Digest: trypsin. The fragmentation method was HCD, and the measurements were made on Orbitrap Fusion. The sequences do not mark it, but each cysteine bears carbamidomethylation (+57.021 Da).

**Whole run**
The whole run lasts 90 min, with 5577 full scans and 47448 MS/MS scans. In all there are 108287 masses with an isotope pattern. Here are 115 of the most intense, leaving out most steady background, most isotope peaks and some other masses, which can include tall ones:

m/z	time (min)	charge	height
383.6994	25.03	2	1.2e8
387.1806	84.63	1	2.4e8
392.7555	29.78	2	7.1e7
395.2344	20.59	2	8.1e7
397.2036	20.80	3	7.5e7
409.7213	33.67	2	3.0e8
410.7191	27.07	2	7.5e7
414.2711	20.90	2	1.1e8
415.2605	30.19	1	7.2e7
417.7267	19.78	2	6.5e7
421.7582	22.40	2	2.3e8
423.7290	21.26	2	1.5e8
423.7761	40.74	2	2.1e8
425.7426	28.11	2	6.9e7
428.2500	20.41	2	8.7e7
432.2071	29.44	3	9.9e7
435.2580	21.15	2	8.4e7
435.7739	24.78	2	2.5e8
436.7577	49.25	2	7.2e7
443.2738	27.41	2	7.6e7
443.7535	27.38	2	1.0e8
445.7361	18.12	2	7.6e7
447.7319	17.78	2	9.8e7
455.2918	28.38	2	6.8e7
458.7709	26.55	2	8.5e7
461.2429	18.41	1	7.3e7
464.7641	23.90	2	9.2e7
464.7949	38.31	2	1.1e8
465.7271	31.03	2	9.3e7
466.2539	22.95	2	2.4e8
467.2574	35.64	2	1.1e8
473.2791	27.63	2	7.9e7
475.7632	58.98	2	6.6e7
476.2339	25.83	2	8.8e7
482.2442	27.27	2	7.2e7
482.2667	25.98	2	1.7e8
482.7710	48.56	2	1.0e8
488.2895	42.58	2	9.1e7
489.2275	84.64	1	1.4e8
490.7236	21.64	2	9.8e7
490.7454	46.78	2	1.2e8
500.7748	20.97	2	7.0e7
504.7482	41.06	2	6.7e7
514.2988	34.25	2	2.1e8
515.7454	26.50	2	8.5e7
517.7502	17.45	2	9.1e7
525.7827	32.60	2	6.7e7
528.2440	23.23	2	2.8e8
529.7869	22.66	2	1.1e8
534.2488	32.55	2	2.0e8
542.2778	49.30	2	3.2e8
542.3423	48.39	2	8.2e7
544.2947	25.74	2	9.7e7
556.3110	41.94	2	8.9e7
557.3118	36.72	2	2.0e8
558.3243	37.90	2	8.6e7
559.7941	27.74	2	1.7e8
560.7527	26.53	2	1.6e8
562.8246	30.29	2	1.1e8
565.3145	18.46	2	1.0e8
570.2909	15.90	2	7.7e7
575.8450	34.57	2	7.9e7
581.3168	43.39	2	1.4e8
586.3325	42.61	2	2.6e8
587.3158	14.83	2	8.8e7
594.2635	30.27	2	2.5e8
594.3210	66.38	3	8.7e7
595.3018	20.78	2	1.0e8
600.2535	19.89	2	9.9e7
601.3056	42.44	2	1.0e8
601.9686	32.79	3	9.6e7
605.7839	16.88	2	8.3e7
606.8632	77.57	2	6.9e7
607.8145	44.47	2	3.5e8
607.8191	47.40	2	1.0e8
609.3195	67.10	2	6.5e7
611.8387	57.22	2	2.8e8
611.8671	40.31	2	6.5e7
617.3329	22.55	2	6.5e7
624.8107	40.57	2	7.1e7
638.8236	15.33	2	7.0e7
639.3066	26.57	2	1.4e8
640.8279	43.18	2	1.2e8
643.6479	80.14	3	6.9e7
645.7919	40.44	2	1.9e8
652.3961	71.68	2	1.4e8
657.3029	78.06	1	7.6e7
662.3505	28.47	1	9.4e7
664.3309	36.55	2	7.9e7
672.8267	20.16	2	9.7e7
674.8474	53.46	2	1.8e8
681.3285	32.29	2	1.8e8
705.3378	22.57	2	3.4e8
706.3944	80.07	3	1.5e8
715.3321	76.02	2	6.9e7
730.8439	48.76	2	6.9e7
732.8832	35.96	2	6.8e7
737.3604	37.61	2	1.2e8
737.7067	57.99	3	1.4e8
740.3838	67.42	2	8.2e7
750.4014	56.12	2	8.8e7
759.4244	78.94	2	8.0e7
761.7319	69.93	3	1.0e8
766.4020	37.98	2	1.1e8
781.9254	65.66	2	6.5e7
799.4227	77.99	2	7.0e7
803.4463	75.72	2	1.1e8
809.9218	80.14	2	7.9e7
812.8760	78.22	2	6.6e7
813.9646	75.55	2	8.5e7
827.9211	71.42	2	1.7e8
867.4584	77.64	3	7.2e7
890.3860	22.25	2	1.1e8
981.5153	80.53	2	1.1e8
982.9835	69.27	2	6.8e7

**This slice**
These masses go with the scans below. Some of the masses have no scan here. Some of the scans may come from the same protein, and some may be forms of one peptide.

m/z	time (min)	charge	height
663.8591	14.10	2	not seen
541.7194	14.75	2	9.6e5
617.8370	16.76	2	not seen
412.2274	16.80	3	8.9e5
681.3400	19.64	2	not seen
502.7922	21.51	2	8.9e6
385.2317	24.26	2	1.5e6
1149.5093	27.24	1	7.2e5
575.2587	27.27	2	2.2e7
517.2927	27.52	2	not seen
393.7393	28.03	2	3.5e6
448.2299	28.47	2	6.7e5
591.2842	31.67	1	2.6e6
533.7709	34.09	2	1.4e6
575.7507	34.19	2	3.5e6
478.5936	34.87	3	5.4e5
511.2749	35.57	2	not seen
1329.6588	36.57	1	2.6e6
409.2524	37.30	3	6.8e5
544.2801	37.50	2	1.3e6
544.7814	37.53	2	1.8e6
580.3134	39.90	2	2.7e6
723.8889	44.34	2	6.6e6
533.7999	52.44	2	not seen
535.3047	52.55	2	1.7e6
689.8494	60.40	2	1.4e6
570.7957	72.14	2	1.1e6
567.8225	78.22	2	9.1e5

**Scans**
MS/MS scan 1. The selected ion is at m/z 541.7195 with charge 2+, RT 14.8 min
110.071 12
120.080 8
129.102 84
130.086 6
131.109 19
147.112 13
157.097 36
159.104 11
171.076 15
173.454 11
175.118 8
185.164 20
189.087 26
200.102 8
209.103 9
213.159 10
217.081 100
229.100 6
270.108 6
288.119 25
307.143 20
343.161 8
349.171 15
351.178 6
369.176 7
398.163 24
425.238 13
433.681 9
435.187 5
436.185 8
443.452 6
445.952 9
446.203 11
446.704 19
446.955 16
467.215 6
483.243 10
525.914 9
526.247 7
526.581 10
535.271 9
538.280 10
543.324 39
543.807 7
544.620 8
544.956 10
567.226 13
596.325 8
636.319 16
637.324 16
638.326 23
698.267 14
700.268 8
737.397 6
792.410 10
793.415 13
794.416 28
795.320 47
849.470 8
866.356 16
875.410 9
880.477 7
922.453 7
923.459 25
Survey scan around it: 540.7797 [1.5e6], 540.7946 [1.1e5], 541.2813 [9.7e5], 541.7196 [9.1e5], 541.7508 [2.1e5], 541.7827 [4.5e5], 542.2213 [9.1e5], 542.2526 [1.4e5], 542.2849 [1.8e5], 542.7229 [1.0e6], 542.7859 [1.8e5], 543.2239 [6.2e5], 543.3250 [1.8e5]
Possible peptides:
  TDAPMMECK - 0.99
What each peak is: 129.102: y1-18, 130.086: y1-17, 147.112: y1, 189.087: a2, 217.081: b2, 270.108: b3-18, 288.119: b3, 307.143: y2, 398.163: y6^2, 433.681: y7^2, 436.185: y3, 567.226: y4, 698.267: y5, 795.320: y6, 866.356: y7

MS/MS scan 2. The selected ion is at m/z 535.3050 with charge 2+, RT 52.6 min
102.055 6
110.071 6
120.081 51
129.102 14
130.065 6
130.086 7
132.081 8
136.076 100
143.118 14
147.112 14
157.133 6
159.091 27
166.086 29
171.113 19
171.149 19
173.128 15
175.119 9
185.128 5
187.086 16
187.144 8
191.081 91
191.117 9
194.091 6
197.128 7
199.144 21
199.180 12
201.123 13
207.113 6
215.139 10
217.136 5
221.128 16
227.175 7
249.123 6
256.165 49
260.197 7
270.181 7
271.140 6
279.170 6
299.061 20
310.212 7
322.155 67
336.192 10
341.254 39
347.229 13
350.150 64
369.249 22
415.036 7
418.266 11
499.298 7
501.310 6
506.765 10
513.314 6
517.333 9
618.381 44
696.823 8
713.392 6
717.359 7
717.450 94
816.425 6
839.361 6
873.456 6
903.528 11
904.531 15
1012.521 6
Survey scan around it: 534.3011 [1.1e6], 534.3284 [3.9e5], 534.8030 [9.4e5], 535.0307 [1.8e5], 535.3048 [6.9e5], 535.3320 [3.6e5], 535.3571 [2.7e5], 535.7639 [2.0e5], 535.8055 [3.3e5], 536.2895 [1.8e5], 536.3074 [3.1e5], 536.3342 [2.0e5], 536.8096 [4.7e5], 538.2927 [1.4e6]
Possible peptides:
  YWVTVASLK via the M+3 peak - 0.99
What each peak is: 129.102: y1-18, 130.086: y1-17, 136.076: imm Y, 143.118: int. VA-28, 147.112: y1, 159.091: imm W, 171.113: int. VA, 201.123: y4-17^2, 260.197: y2, 322.155: a2, 347.229: y3, 350.150: b2, 418.266: y4, 517.333: y5, 618.381: y6, 717.450: y7, 903.528: y8, 904.531: y8 M+1

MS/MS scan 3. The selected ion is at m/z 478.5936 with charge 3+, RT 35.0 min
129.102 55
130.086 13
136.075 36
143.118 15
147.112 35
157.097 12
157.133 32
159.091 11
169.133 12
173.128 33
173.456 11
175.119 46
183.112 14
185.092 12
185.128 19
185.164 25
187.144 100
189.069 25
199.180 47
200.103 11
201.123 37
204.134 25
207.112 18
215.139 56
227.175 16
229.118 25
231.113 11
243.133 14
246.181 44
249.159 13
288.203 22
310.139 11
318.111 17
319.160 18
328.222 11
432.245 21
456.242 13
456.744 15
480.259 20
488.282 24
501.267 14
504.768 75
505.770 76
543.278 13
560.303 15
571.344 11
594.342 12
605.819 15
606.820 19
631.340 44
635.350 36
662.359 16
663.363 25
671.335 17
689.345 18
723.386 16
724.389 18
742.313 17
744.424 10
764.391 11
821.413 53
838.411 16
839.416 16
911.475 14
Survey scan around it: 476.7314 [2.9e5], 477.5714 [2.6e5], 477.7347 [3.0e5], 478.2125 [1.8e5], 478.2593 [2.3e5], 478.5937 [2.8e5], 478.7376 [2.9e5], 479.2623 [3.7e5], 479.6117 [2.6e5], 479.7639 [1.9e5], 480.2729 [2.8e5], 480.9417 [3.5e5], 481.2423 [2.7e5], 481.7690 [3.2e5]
Possible peptides:
  KDSGITSLAQLDGK via the M+1 peak - 0.99
What each peak is: 129.102: y1-18, 130.086: y1-17, 147.112: y1, 204.134: y2, 319.160: y3, 432.245: y4, 501.267: b5, 543.278: y5-17, 560.303: y5, 631.340: y6, 671.335: b7-18, 689.345: b7, 744.424: y7

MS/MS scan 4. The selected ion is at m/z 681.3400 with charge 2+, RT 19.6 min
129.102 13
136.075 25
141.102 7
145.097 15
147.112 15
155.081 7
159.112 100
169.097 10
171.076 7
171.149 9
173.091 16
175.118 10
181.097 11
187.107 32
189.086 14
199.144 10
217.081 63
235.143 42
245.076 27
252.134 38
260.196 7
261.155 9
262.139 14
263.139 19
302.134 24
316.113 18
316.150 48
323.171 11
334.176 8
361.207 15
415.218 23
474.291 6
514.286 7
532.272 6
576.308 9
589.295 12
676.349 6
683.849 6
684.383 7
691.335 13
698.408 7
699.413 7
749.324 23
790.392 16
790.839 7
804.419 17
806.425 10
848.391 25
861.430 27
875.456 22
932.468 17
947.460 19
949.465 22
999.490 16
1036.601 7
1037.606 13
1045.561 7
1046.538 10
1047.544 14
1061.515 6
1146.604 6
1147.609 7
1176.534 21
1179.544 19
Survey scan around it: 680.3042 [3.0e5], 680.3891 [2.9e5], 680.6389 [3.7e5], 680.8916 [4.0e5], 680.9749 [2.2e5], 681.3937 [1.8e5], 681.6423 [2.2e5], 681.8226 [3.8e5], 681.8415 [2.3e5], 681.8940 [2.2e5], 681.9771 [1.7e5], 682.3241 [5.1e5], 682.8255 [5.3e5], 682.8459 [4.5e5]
Possible peptides:
  SEVVVVCGPSGSGK - 0.99
What each peak is: 129.102: y1-18, 147.112: y1, 187.107: y2-17, 189.086: a2, 217.081: b2, 316.150: b3, 415.218: b4, 514.286: b5, 532.272: y6, 589.295: y7, 749.324: y8, 848.391: y9, 947.460: y10, 1046.538: y11
Looks chimeric with: SVDEAANSDIVDK [z=2] - 262.139: y2, 302.134: b3, 361.207: y3, 474.291: y4, 676.349: y6, 790.392: y7, 861.430: y8, 932.468: y9, 1061.515: y10, 1176.534: y11

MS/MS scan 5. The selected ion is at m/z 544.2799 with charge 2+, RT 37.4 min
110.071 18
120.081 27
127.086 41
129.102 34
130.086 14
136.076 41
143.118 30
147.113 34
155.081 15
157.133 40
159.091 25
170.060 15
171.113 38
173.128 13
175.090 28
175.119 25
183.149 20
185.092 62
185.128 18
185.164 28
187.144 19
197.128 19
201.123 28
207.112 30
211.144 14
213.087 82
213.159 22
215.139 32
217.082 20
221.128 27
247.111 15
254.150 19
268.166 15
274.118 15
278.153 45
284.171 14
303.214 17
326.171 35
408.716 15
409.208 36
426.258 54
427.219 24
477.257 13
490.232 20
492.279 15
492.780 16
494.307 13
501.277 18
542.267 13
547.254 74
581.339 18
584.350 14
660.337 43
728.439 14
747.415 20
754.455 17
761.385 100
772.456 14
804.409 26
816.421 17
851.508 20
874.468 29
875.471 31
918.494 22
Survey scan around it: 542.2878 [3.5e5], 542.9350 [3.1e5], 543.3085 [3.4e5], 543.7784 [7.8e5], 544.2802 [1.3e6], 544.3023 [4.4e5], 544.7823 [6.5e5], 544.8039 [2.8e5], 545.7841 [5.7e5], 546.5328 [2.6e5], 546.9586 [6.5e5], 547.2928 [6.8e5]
Possible peptides:
  DPITIGPDMK via the M+1 peak - 0.99
What each peak is: 129.102: y1-18, 130.086: y1-17, 147.113: y1, 185.092: a2, 213.087: b2, 268.166: int. IGP, 278.153: y2, 326.171: b3, 409.208: b4-18, 427.219: b4, 477.257: y9-18^2, 490.232: y4, 547.254: y5, 660.337: y6, 761.385: y7, 874.468: y8, 875.471: y8 M+1

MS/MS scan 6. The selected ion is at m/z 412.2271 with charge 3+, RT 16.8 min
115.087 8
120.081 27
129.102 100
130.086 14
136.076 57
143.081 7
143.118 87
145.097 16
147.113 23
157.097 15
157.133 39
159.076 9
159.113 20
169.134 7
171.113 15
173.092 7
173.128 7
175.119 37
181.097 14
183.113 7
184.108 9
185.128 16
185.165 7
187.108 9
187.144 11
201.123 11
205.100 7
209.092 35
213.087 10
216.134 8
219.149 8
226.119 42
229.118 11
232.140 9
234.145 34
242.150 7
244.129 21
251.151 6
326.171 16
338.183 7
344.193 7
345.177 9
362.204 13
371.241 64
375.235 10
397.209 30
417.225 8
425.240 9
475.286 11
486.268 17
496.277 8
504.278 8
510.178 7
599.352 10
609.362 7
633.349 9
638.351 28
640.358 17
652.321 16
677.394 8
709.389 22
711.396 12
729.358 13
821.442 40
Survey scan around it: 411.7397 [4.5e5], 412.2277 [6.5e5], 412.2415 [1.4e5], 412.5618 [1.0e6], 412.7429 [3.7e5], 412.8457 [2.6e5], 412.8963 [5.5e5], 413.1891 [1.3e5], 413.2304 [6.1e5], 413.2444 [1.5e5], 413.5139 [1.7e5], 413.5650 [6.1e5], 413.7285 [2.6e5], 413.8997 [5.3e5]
Possible peptides:
  AVDKPDIVYSK - 0.99
What each peak is: 129.102: y1-18, 130.086: y1-17, 136.076: imm Y, 143.118: a2, 147.113: y1, 171.113: b2, 216.134: y2-18, 234.145: y2, 326.171: int. PDI, 397.209: y3, 425.240: int. PDIV, 496.277: y4, 609.362: y5, 821.442: y7

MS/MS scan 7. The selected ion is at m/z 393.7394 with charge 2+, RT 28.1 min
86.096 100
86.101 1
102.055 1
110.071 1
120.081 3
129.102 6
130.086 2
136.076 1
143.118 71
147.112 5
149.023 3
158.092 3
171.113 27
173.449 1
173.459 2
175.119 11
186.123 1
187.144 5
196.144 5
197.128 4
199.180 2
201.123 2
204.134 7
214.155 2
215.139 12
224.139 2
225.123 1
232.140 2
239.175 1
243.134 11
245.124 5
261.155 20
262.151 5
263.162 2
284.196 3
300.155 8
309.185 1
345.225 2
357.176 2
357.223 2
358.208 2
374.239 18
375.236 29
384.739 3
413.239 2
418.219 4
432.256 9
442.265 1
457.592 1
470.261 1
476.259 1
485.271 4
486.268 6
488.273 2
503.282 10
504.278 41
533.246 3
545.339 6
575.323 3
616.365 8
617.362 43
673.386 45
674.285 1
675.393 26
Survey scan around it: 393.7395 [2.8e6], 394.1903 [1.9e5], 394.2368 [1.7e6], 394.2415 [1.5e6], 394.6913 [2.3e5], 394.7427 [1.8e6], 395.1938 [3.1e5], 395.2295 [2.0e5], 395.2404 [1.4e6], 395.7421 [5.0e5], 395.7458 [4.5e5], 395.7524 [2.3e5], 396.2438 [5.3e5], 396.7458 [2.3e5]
Possible peptides:
  VALELGGK - 0.99
What each peak is: 86.096: imm L/I, 102.055: imm E, 129.102: y1-18, 130.086: y1-17, 143.118: a2, 147.112: y1, 171.113: b2, 186.123: y2-18, 204.134: y2, 215.139: int. LE-28, 225.123: int. LE-18, 243.134: int. LE, 261.155: y3, 284.196: b3, 300.155: int. ELG, 357.176: int. ELGG, 374.239: y4, 413.239: b4, 485.271: y5-18, 503.282: y5, 616.365: y6

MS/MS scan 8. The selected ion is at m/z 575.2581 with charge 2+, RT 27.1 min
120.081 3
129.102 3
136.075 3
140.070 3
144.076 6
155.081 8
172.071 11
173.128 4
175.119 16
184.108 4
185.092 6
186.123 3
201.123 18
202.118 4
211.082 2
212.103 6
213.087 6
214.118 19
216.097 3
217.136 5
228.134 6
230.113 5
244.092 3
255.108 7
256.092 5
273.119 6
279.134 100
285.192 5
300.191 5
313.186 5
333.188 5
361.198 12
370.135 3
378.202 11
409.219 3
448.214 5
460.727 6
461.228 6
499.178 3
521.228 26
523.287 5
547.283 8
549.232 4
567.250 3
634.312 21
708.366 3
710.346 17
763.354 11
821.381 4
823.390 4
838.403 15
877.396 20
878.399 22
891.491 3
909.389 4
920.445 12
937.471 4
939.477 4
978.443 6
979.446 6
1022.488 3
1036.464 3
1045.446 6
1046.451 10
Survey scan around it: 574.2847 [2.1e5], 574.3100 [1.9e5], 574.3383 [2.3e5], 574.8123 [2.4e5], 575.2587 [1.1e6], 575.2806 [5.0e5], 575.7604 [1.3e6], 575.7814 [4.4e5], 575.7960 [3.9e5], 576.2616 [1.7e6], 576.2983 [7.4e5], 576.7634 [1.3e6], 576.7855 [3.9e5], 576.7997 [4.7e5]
Possible peptides:
  NGTNELCWR - 0.99
What each peak is: 144.076: a2, 172.071: b2, 175.119: y1, 255.108: b3-18, 256.092: b3-17, 273.119: b3, 361.198: y2, 370.135: b4-17, 499.178: b5-17, 521.228: y3, 634.312: y4, 763.354: y5, 877.396: y6, 878.399: y6 M+1, 978.443: y7, 979.446: y7 M+1
Looks chimeric with: GGVVQYVDASR [z=2] - 214.118: b3, 313.186: b4, 333.188: y3, 448.214: y4, 547.283: y5, 710.346: y6, 838.403: y7, 937.471: y8

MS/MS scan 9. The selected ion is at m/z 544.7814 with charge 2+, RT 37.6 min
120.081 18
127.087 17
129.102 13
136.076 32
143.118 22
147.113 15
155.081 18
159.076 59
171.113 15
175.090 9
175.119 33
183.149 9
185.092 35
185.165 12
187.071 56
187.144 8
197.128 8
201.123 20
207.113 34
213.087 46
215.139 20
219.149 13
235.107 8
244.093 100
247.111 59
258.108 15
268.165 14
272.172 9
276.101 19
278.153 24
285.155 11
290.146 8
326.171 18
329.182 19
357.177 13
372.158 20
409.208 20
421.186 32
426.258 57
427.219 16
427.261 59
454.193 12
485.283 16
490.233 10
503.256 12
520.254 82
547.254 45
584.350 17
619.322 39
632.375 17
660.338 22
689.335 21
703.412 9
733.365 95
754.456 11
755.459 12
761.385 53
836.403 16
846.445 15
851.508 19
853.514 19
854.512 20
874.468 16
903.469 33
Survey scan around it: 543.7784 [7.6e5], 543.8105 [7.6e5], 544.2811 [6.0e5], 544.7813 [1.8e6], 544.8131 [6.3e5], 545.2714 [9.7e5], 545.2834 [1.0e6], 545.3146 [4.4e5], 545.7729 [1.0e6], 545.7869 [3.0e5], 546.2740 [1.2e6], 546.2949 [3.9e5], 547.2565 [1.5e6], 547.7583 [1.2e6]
Possible peptides:
  DPITIGPDMK via the M+2 peak - 0.99
What each peak is: 129.102: y1-18, 147.113: y1, 185.092: a2, 213.087: b2, 278.153: y2, 326.171: b3, 409.208: b4-18, 427.219: b4, 490.233: y4, 547.254: y5, 660.338: y6, 761.385: y7, 874.468: y8

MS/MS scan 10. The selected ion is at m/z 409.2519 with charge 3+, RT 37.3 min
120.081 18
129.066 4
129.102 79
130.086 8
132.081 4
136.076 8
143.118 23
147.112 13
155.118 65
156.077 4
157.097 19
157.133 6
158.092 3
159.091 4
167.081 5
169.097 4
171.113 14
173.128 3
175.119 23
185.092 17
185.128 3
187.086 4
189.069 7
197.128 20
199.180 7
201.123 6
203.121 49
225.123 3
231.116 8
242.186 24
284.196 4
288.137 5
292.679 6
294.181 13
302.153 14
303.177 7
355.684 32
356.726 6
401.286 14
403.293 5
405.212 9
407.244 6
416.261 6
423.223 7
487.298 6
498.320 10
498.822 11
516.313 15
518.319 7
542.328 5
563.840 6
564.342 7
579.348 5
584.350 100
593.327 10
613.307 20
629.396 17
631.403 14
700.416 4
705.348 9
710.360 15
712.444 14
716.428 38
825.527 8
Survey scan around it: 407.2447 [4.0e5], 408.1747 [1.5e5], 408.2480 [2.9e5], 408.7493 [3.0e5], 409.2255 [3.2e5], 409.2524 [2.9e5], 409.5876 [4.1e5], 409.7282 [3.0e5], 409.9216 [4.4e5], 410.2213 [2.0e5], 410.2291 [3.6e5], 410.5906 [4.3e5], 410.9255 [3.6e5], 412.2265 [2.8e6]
Possible peptides:
  VMGLLKPALAGR - 0.99
What each peak is: 158.092: y1-17, 175.119: y1, 203.121: a2, 231.116: b2, 284.196: int. GLL, 288.137: b3, 292.679: y6^2, 302.153: int. MGL, 303.177: y3, 356.726: y7^2, 416.261: y4, 487.298: y5, 498.320: y10^2, 498.822: y10^2 M+1, 563.840: y11^2, 564.342: y11^2 M+1, 584.350: y6, 712.444: y7, 825.527: y8

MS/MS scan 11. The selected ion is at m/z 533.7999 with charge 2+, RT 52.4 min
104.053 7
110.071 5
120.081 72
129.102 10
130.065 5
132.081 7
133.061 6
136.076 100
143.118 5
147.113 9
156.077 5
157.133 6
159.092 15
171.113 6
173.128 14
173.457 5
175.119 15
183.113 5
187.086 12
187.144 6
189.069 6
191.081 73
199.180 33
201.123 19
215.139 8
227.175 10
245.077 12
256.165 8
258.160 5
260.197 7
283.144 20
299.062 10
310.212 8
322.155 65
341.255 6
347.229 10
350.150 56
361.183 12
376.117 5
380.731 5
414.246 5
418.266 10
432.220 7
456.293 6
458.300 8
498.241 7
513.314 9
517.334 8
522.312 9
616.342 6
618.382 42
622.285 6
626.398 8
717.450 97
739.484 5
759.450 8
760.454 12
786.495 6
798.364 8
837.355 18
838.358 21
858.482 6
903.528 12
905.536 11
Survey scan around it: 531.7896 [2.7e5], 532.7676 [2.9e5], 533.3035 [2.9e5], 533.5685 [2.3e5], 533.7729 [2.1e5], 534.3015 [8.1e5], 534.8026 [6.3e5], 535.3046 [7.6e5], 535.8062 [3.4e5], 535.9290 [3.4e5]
Possible peptides:
  YWVTVASLK - 0.99
What each peak is: 129.102: y1-18, 136.076: imm Y, 143.118: int. VA-28, 147.113: y1, 159.092: imm W, 171.113: int. VA, 201.123: y4-17^2, 260.197: y2, 322.155: a2, 347.229: y3, 350.150: b2, 418.266: y4, 517.334: y5, 618.382: y6, 717.450: y7, 903.528: y8

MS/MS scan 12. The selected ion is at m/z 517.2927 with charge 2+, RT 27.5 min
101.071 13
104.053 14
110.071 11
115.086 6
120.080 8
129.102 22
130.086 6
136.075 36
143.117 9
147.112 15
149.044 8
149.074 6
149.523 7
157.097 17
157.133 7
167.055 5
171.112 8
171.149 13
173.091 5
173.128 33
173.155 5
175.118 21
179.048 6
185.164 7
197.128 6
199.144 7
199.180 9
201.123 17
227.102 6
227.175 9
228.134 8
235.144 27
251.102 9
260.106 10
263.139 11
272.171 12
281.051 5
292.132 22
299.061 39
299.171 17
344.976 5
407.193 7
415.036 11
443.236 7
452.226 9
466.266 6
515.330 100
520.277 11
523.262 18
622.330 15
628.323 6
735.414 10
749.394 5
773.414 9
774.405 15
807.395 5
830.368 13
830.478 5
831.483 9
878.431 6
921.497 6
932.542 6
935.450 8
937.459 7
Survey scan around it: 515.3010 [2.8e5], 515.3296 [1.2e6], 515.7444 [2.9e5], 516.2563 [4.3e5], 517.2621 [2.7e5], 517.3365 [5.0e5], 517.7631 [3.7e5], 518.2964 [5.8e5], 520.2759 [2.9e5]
Possible peptides:
  IGQLVAGYGR - 0.99
What each peak is: 101.071: imm Q, 136.075: imm Y, 143.117: a2, 171.112: b2, 175.118: y1, 299.171: b3, 452.226: y4, 523.262: y5, 622.330: y6, 735.414: y7
Looks chimeric with: VGAATEVEMK [z=2] - 147.112: y1, 157.097: b2, 228.134: b3, 407.193: y3, 807.395: y7, 878.431: y8, 935.450: y9

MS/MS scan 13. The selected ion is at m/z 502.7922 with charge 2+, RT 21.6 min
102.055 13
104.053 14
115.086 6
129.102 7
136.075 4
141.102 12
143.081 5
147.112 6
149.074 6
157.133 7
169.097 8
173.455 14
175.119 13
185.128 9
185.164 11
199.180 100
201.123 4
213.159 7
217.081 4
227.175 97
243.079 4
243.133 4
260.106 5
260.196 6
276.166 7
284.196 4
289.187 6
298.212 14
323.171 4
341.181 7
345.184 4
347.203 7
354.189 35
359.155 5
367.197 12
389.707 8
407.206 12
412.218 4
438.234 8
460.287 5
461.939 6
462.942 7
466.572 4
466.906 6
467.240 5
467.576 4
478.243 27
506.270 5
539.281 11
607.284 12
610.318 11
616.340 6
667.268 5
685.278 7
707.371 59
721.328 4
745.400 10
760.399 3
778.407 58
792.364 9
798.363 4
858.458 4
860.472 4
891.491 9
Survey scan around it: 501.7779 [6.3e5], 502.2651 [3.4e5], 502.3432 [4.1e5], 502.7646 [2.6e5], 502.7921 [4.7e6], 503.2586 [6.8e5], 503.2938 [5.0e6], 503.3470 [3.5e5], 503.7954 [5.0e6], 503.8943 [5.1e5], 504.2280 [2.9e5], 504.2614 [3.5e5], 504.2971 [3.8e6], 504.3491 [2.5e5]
Possible peptides:
  ILAPATAYGK - 0.99
What each peak is: 129.102: y1-18, 136.075: imm Y, 141.102: int. AP-28, 147.112: y1, 157.133: int. LA-28, 169.097: int. AP, 185.128: int. LA, 199.180: a2, 227.175: b2, 298.212: b3, 341.181: int. APAT, 345.184: y7-18^2, 354.189: y7^2, 367.197: y3, 389.707: y8^2, 438.234: y4, 539.281: y5, 610.318: y6, 707.371: y7, 760.399: y8-18, 778.407: y8, 891.491: y9

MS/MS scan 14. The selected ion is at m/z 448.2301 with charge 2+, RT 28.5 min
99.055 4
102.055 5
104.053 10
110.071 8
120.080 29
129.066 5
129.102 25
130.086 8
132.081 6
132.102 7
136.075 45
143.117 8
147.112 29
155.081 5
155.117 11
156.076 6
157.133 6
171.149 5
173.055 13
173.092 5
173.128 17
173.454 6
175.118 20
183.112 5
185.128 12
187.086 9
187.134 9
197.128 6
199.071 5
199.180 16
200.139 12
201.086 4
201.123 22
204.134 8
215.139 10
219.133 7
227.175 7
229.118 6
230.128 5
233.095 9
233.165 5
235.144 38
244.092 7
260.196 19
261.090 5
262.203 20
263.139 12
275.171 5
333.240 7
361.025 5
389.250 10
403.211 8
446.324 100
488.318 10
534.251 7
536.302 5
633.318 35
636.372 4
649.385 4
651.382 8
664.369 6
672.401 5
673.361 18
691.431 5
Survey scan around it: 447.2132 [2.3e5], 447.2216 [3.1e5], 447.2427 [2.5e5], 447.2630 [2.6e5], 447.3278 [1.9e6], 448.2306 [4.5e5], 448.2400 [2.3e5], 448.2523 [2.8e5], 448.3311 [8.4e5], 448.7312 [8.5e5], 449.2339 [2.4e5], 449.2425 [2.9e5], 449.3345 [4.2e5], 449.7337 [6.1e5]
Possible peptides:
  YVVMPMR - 0.95
Source protein: Beta sliding clamp (dnaN, P0A990)
What each peak is: 104.053: imm M, 136.075: imm Y, 175.118: y1, 235.144: a2, 263.139: b2, 403.211: y3, 534.251: y4, 633.318: y5

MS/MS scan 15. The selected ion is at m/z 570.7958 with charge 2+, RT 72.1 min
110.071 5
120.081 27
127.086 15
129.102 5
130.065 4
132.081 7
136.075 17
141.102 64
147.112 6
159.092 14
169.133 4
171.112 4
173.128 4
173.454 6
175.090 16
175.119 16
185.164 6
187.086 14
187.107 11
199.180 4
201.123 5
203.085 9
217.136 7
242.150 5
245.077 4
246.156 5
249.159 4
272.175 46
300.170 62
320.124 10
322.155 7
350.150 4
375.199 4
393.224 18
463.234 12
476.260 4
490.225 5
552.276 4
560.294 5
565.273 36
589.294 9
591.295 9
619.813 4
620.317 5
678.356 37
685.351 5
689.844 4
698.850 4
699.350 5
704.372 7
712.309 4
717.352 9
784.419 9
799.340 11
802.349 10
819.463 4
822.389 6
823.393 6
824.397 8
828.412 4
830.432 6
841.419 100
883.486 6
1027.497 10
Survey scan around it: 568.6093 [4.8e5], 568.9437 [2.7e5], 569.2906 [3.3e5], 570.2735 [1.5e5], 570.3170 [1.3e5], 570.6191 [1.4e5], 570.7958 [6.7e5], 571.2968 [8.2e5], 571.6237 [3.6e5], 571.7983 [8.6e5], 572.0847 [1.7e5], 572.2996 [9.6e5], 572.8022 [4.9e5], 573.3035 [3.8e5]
Possible peptides:
  IWYLGDAFR - 0.99
What each peak is: 120.081: imm F, 136.075: imm Y, 159.092: imm W, 171.112: int. LG, 175.119: y1, 272.175: a2, 300.170: b2, 322.155: int. WY-28, 350.150: int. WY, 393.224: y3, 463.234: b3, 565.273: y5, 678.356: y6, 824.397: y7-17, 841.419: y7, 1027.497: y8

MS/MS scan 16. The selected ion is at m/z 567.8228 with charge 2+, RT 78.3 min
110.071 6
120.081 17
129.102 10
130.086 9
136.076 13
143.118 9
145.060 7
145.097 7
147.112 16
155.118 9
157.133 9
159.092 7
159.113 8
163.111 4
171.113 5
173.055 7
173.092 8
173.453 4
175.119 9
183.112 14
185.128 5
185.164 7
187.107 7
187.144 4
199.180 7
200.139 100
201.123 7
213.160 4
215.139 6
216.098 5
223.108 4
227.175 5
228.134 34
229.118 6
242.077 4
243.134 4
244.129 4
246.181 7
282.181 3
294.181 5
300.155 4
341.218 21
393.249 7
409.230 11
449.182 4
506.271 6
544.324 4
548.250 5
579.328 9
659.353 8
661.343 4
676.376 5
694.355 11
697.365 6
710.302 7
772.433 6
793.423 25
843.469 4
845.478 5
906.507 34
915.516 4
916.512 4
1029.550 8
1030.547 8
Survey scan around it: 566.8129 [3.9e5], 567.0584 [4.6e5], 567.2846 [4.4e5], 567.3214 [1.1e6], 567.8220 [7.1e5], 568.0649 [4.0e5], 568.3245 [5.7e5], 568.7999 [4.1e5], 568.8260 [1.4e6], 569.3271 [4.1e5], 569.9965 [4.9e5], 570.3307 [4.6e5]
Possible peptides:
  NLLVDWFVK via the M+1 peak - 0.99
What each peak is: 120.081: imm F, 129.102: y1-18, 130.086: y1-17, 147.112: y1, 159.092: imm W, 185.164: int. LV-28, 199.180: int. LL-28, 200.139: a2, 213.160: int. LV, 227.175: int. LL, 228.134: b2, 246.181: y2, 341.218: b3, 393.249: y3, 449.182: int. DWF, 548.250: int. VDWF, 579.328: y4, 694.355: y5, 793.423: y6, 906.507: y7

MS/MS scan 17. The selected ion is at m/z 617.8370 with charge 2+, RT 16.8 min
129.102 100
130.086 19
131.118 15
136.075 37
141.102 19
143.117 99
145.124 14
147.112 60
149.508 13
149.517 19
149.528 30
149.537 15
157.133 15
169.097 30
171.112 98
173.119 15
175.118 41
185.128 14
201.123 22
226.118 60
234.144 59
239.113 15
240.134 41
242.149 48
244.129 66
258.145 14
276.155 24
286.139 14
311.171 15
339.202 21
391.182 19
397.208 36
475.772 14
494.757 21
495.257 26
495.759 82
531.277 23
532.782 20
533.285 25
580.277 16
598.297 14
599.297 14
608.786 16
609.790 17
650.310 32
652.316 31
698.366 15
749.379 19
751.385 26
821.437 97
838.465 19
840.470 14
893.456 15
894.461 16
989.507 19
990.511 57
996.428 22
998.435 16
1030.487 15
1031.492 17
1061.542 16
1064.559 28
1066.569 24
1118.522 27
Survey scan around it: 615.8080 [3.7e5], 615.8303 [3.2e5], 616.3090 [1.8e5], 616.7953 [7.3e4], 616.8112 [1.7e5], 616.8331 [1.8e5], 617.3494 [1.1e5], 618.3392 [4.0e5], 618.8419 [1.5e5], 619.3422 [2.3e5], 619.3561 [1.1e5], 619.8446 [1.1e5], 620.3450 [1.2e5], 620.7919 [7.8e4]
The same neutral mass as scan 6, in a different charge state and at about the same time. Recurring here: scan 6's b2, y1, y2, y3 and y7.
Possible peptides:
  AVDKPDIVYSK - 0.99
What each peak is: 129.102: y1-18, 130.086: y1-17, 136.075: imm Y, 143.117: a2, 147.112: y1, 171.112: b2, 234.144: y2, 258.145: a3, 286.139: b3, 397.208: y3, 532.782: y9^2, 533.285: y9^2 M+1, 821.437: y7, 838.465: b8, 1064.559: y9

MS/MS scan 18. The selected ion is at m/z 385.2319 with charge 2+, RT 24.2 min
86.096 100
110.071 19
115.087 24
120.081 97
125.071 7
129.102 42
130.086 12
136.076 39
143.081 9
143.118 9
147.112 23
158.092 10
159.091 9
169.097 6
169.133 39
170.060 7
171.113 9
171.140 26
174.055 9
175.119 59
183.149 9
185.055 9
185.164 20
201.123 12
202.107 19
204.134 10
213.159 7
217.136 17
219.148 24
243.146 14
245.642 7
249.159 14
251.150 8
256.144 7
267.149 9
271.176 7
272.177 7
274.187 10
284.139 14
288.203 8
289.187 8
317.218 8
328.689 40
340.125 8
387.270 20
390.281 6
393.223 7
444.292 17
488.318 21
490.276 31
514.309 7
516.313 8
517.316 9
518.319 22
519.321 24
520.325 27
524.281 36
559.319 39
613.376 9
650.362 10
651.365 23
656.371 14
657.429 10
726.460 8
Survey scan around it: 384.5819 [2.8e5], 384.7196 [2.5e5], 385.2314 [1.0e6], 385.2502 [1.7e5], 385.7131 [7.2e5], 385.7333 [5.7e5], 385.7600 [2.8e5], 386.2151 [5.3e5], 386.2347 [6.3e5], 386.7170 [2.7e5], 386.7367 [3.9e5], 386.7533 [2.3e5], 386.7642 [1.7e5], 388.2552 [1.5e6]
Possible peptides:
  IDPGVIR - 0.95
What each peak is: 86.096: imm L/I, 158.092: y1-17, 175.119: y1, 201.123: a2, 271.176: y5^2, 288.203: y2, 328.689: y6^2, 387.270: y3, 444.292: y4, 656.371: y6

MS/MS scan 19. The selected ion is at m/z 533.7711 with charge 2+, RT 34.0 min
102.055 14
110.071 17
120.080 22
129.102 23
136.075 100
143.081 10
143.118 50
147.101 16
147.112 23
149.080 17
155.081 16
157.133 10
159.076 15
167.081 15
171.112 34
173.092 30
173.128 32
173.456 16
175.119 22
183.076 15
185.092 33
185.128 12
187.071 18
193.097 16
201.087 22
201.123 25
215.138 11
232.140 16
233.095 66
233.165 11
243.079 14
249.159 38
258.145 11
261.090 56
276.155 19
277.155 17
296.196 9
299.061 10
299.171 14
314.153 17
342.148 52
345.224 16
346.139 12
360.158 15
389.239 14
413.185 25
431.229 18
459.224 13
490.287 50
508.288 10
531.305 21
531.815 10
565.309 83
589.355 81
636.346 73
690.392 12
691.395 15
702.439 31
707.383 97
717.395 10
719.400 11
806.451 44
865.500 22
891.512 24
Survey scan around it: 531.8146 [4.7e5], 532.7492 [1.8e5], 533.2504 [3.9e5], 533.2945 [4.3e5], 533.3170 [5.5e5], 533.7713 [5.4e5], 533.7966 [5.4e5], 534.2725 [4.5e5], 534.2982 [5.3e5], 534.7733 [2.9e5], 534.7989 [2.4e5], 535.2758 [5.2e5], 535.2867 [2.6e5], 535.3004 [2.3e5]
Possible peptides:
  EMVAAGYLGR - 0.99
What each peak is: 102.055: a1, 136.075: imm Y, 143.081: int. AA, 143.118: int. VA-28, 171.112: int. VA, 175.119: y1, 232.140: y2, 233.095: a2, 243.079: b2-18, 249.159: int. YL-28, 261.090: b2, 277.155: int. YL, 299.171: int. VAAG, 342.148: b3-18, 345.224: y3, 360.158: b3, 413.185: b4-18, 508.288: y4, 565.309: y5, 636.346: y6, 707.383: y7, 806.451: y8

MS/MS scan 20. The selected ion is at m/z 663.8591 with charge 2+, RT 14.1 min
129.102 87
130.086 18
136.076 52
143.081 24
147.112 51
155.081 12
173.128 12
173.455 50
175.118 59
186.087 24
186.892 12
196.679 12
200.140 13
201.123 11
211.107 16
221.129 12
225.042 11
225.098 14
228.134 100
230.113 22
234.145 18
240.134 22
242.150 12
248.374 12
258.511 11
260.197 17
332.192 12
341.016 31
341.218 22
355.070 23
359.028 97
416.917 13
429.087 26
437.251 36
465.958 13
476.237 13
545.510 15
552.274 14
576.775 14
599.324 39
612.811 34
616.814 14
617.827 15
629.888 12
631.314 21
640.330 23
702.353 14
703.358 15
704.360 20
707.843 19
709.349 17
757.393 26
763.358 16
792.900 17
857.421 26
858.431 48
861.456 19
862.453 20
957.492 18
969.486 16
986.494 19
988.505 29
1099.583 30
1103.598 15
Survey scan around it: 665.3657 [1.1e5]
Possible peptides:
  VQIQTGTPAQQR - 0.99
What each peak is: 175.118: y1, 200.140: a2, 211.107: b2-17, 228.134: b2, 341.218: b3, 599.324: y5, 757.393: y7, 986.494: y9, 1099.583: y10

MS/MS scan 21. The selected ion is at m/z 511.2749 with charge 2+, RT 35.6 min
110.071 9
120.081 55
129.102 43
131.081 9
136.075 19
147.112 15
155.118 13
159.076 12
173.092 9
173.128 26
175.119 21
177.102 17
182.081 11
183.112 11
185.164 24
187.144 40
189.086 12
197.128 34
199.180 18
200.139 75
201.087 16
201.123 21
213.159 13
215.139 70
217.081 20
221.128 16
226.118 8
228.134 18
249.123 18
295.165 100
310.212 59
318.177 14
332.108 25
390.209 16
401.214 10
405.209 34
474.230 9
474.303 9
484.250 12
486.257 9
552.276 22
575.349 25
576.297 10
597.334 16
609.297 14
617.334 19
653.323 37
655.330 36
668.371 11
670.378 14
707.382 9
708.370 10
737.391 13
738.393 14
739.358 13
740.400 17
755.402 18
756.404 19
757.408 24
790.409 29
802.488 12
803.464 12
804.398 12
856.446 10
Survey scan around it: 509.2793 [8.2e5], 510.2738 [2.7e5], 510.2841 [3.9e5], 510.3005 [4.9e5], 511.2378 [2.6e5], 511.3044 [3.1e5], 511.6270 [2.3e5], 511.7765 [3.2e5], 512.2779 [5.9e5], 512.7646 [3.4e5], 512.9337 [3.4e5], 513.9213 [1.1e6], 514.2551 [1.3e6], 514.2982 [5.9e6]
Possible peptides:
  SGIFNLGTGR - 0.55
  GFTVNLGTGR - 0.05
  something unlisted - 0.40
Another sequence also explains some of the peaks.
Source protein: ADP-L-glycero-D-manno-heptose-6-epimerase (hldD, P67911), if the peptide is right
What each peak is (best match): 120.081: imm F, 175.119: y1, 390.209: y4, 405.209: b4, 617.334: y6, 790.409: b8

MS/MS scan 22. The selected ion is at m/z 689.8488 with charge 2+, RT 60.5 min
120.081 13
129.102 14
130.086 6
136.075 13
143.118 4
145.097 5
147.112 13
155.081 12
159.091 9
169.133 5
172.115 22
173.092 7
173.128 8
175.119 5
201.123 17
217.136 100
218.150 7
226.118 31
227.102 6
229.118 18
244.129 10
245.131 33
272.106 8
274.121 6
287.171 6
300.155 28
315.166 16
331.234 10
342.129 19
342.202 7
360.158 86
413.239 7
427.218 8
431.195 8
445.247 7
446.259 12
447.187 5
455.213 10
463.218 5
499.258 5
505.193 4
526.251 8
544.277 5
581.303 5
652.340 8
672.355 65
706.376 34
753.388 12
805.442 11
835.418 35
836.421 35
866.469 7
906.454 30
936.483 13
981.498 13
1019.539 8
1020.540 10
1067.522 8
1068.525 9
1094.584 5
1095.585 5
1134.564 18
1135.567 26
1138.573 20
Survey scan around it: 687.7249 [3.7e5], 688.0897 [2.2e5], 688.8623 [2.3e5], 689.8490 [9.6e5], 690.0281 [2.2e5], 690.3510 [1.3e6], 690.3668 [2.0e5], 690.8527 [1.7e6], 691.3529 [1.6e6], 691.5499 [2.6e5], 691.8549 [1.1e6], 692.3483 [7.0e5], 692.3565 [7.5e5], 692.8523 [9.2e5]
Possible peptides:
  MLDLAYPEDIAK - 0.99
What each peak is: 129.102: y1-18, 130.086: y1-17, 136.075: imm Y, 147.112: y1, 201.123: y2-17, 217.136: a2, 218.150: y2, 227.102: int. PE, 229.118: int. LD, 245.131: b2, 300.155: int. DLA, 331.234: y3, 342.129: int. PED, 342.202: int. LDL, 360.158: b3, 413.239: int. LDLA, 445.247: int. LAYP, 446.259: y4, 455.213: int. PEDI, 463.218: int. DLAY, 505.193: int. YPED, 526.251: int. PEDIA, 544.277: b5, 672.355: y6, 835.418: y7, 836.421: y7 M+1, 906.454: y8, 1019.539: y9, 1020.540: y9 M+1, 1134.564: y10

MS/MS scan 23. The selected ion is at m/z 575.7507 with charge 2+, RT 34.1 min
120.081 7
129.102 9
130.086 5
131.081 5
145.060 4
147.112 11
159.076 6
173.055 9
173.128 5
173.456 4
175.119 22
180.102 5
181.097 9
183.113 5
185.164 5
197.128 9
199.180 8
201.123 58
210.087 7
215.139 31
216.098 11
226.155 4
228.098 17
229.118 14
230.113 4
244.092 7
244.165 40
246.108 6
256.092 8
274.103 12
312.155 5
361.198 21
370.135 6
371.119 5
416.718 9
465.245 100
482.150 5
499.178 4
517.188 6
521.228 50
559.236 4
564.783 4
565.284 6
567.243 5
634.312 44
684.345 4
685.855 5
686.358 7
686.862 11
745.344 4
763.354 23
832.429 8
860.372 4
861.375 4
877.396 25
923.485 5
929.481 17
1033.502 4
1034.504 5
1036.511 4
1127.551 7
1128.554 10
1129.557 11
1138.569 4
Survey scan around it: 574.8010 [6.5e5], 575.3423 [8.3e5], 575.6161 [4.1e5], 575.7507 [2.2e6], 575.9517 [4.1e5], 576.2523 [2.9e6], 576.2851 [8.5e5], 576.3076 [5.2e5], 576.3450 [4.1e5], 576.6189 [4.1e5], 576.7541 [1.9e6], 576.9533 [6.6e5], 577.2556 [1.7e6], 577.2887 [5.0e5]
Compared with scan 8, the neutral mass is about 0.99 Da heavier. Shared peaks include scan 8's y1, y2, y3, y4, y5 and y6. Moved by the same mass: that scan's b2 to 173.055, b3 to 274.103.
Possible peptides:
  N[Deamidated]GTNELCWR - 0.99
What each peak is: 145.060: a2, 173.055: b2, 175.119: y1, 246.108: a3, 256.092: b3-18, 274.103: b3, 361.198: y2, 370.135: b4-18, 371.119: b4-17, 499.178: b5-18, 517.188: b5, 521.228: y3, 634.312: y4, 745.344: y5-18, 763.354: y5, 860.372: y6-17, 861.375: y6-17 M+1, 877.396: y6

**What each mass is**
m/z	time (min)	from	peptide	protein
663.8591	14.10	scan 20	VQIQTGTPAQQR	-
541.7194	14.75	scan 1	TDAPMMECK	-
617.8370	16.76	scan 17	AVDKPDIVYSK	-
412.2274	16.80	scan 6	AVDKPDIVYSK	-
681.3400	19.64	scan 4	SEVVVVCGPSGSGK	-
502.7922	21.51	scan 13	ILAPATAYGK	-
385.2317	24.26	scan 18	IDPGVIR	-
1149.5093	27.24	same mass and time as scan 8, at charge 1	NGTNELCWR	-
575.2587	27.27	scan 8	NGTNELCWR	-
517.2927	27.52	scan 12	IGQLVAGYGR	-
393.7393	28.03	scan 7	VALELGGK	-
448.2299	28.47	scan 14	YVVMPMR	dnaN
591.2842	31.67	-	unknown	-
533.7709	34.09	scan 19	EMVAAGYLGR	-
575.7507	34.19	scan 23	N[Deamidated]GTNELCWR	-
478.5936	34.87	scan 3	KDSGITSLAQLDGK via the M+1 peak	-
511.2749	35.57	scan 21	SGIFNLGTGR (uncertain)	hldD, if the peptide is right
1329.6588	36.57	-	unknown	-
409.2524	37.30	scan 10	VMGLLKPALAGR	-
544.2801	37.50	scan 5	DPITIGPDMK via the M+1 peak	-
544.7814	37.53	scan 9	DPITIGPDMK via the M+2 peak	-
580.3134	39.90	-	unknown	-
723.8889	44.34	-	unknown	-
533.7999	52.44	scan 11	YWVTVASLK	-
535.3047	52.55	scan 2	YWVTVASLK via the M+3 peak	-
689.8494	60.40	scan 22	MLDLAYPEDIAK	-
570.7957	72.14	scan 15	IWYLGDAFR	-
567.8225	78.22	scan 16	NLLVDWFVK via the M+1 peak	-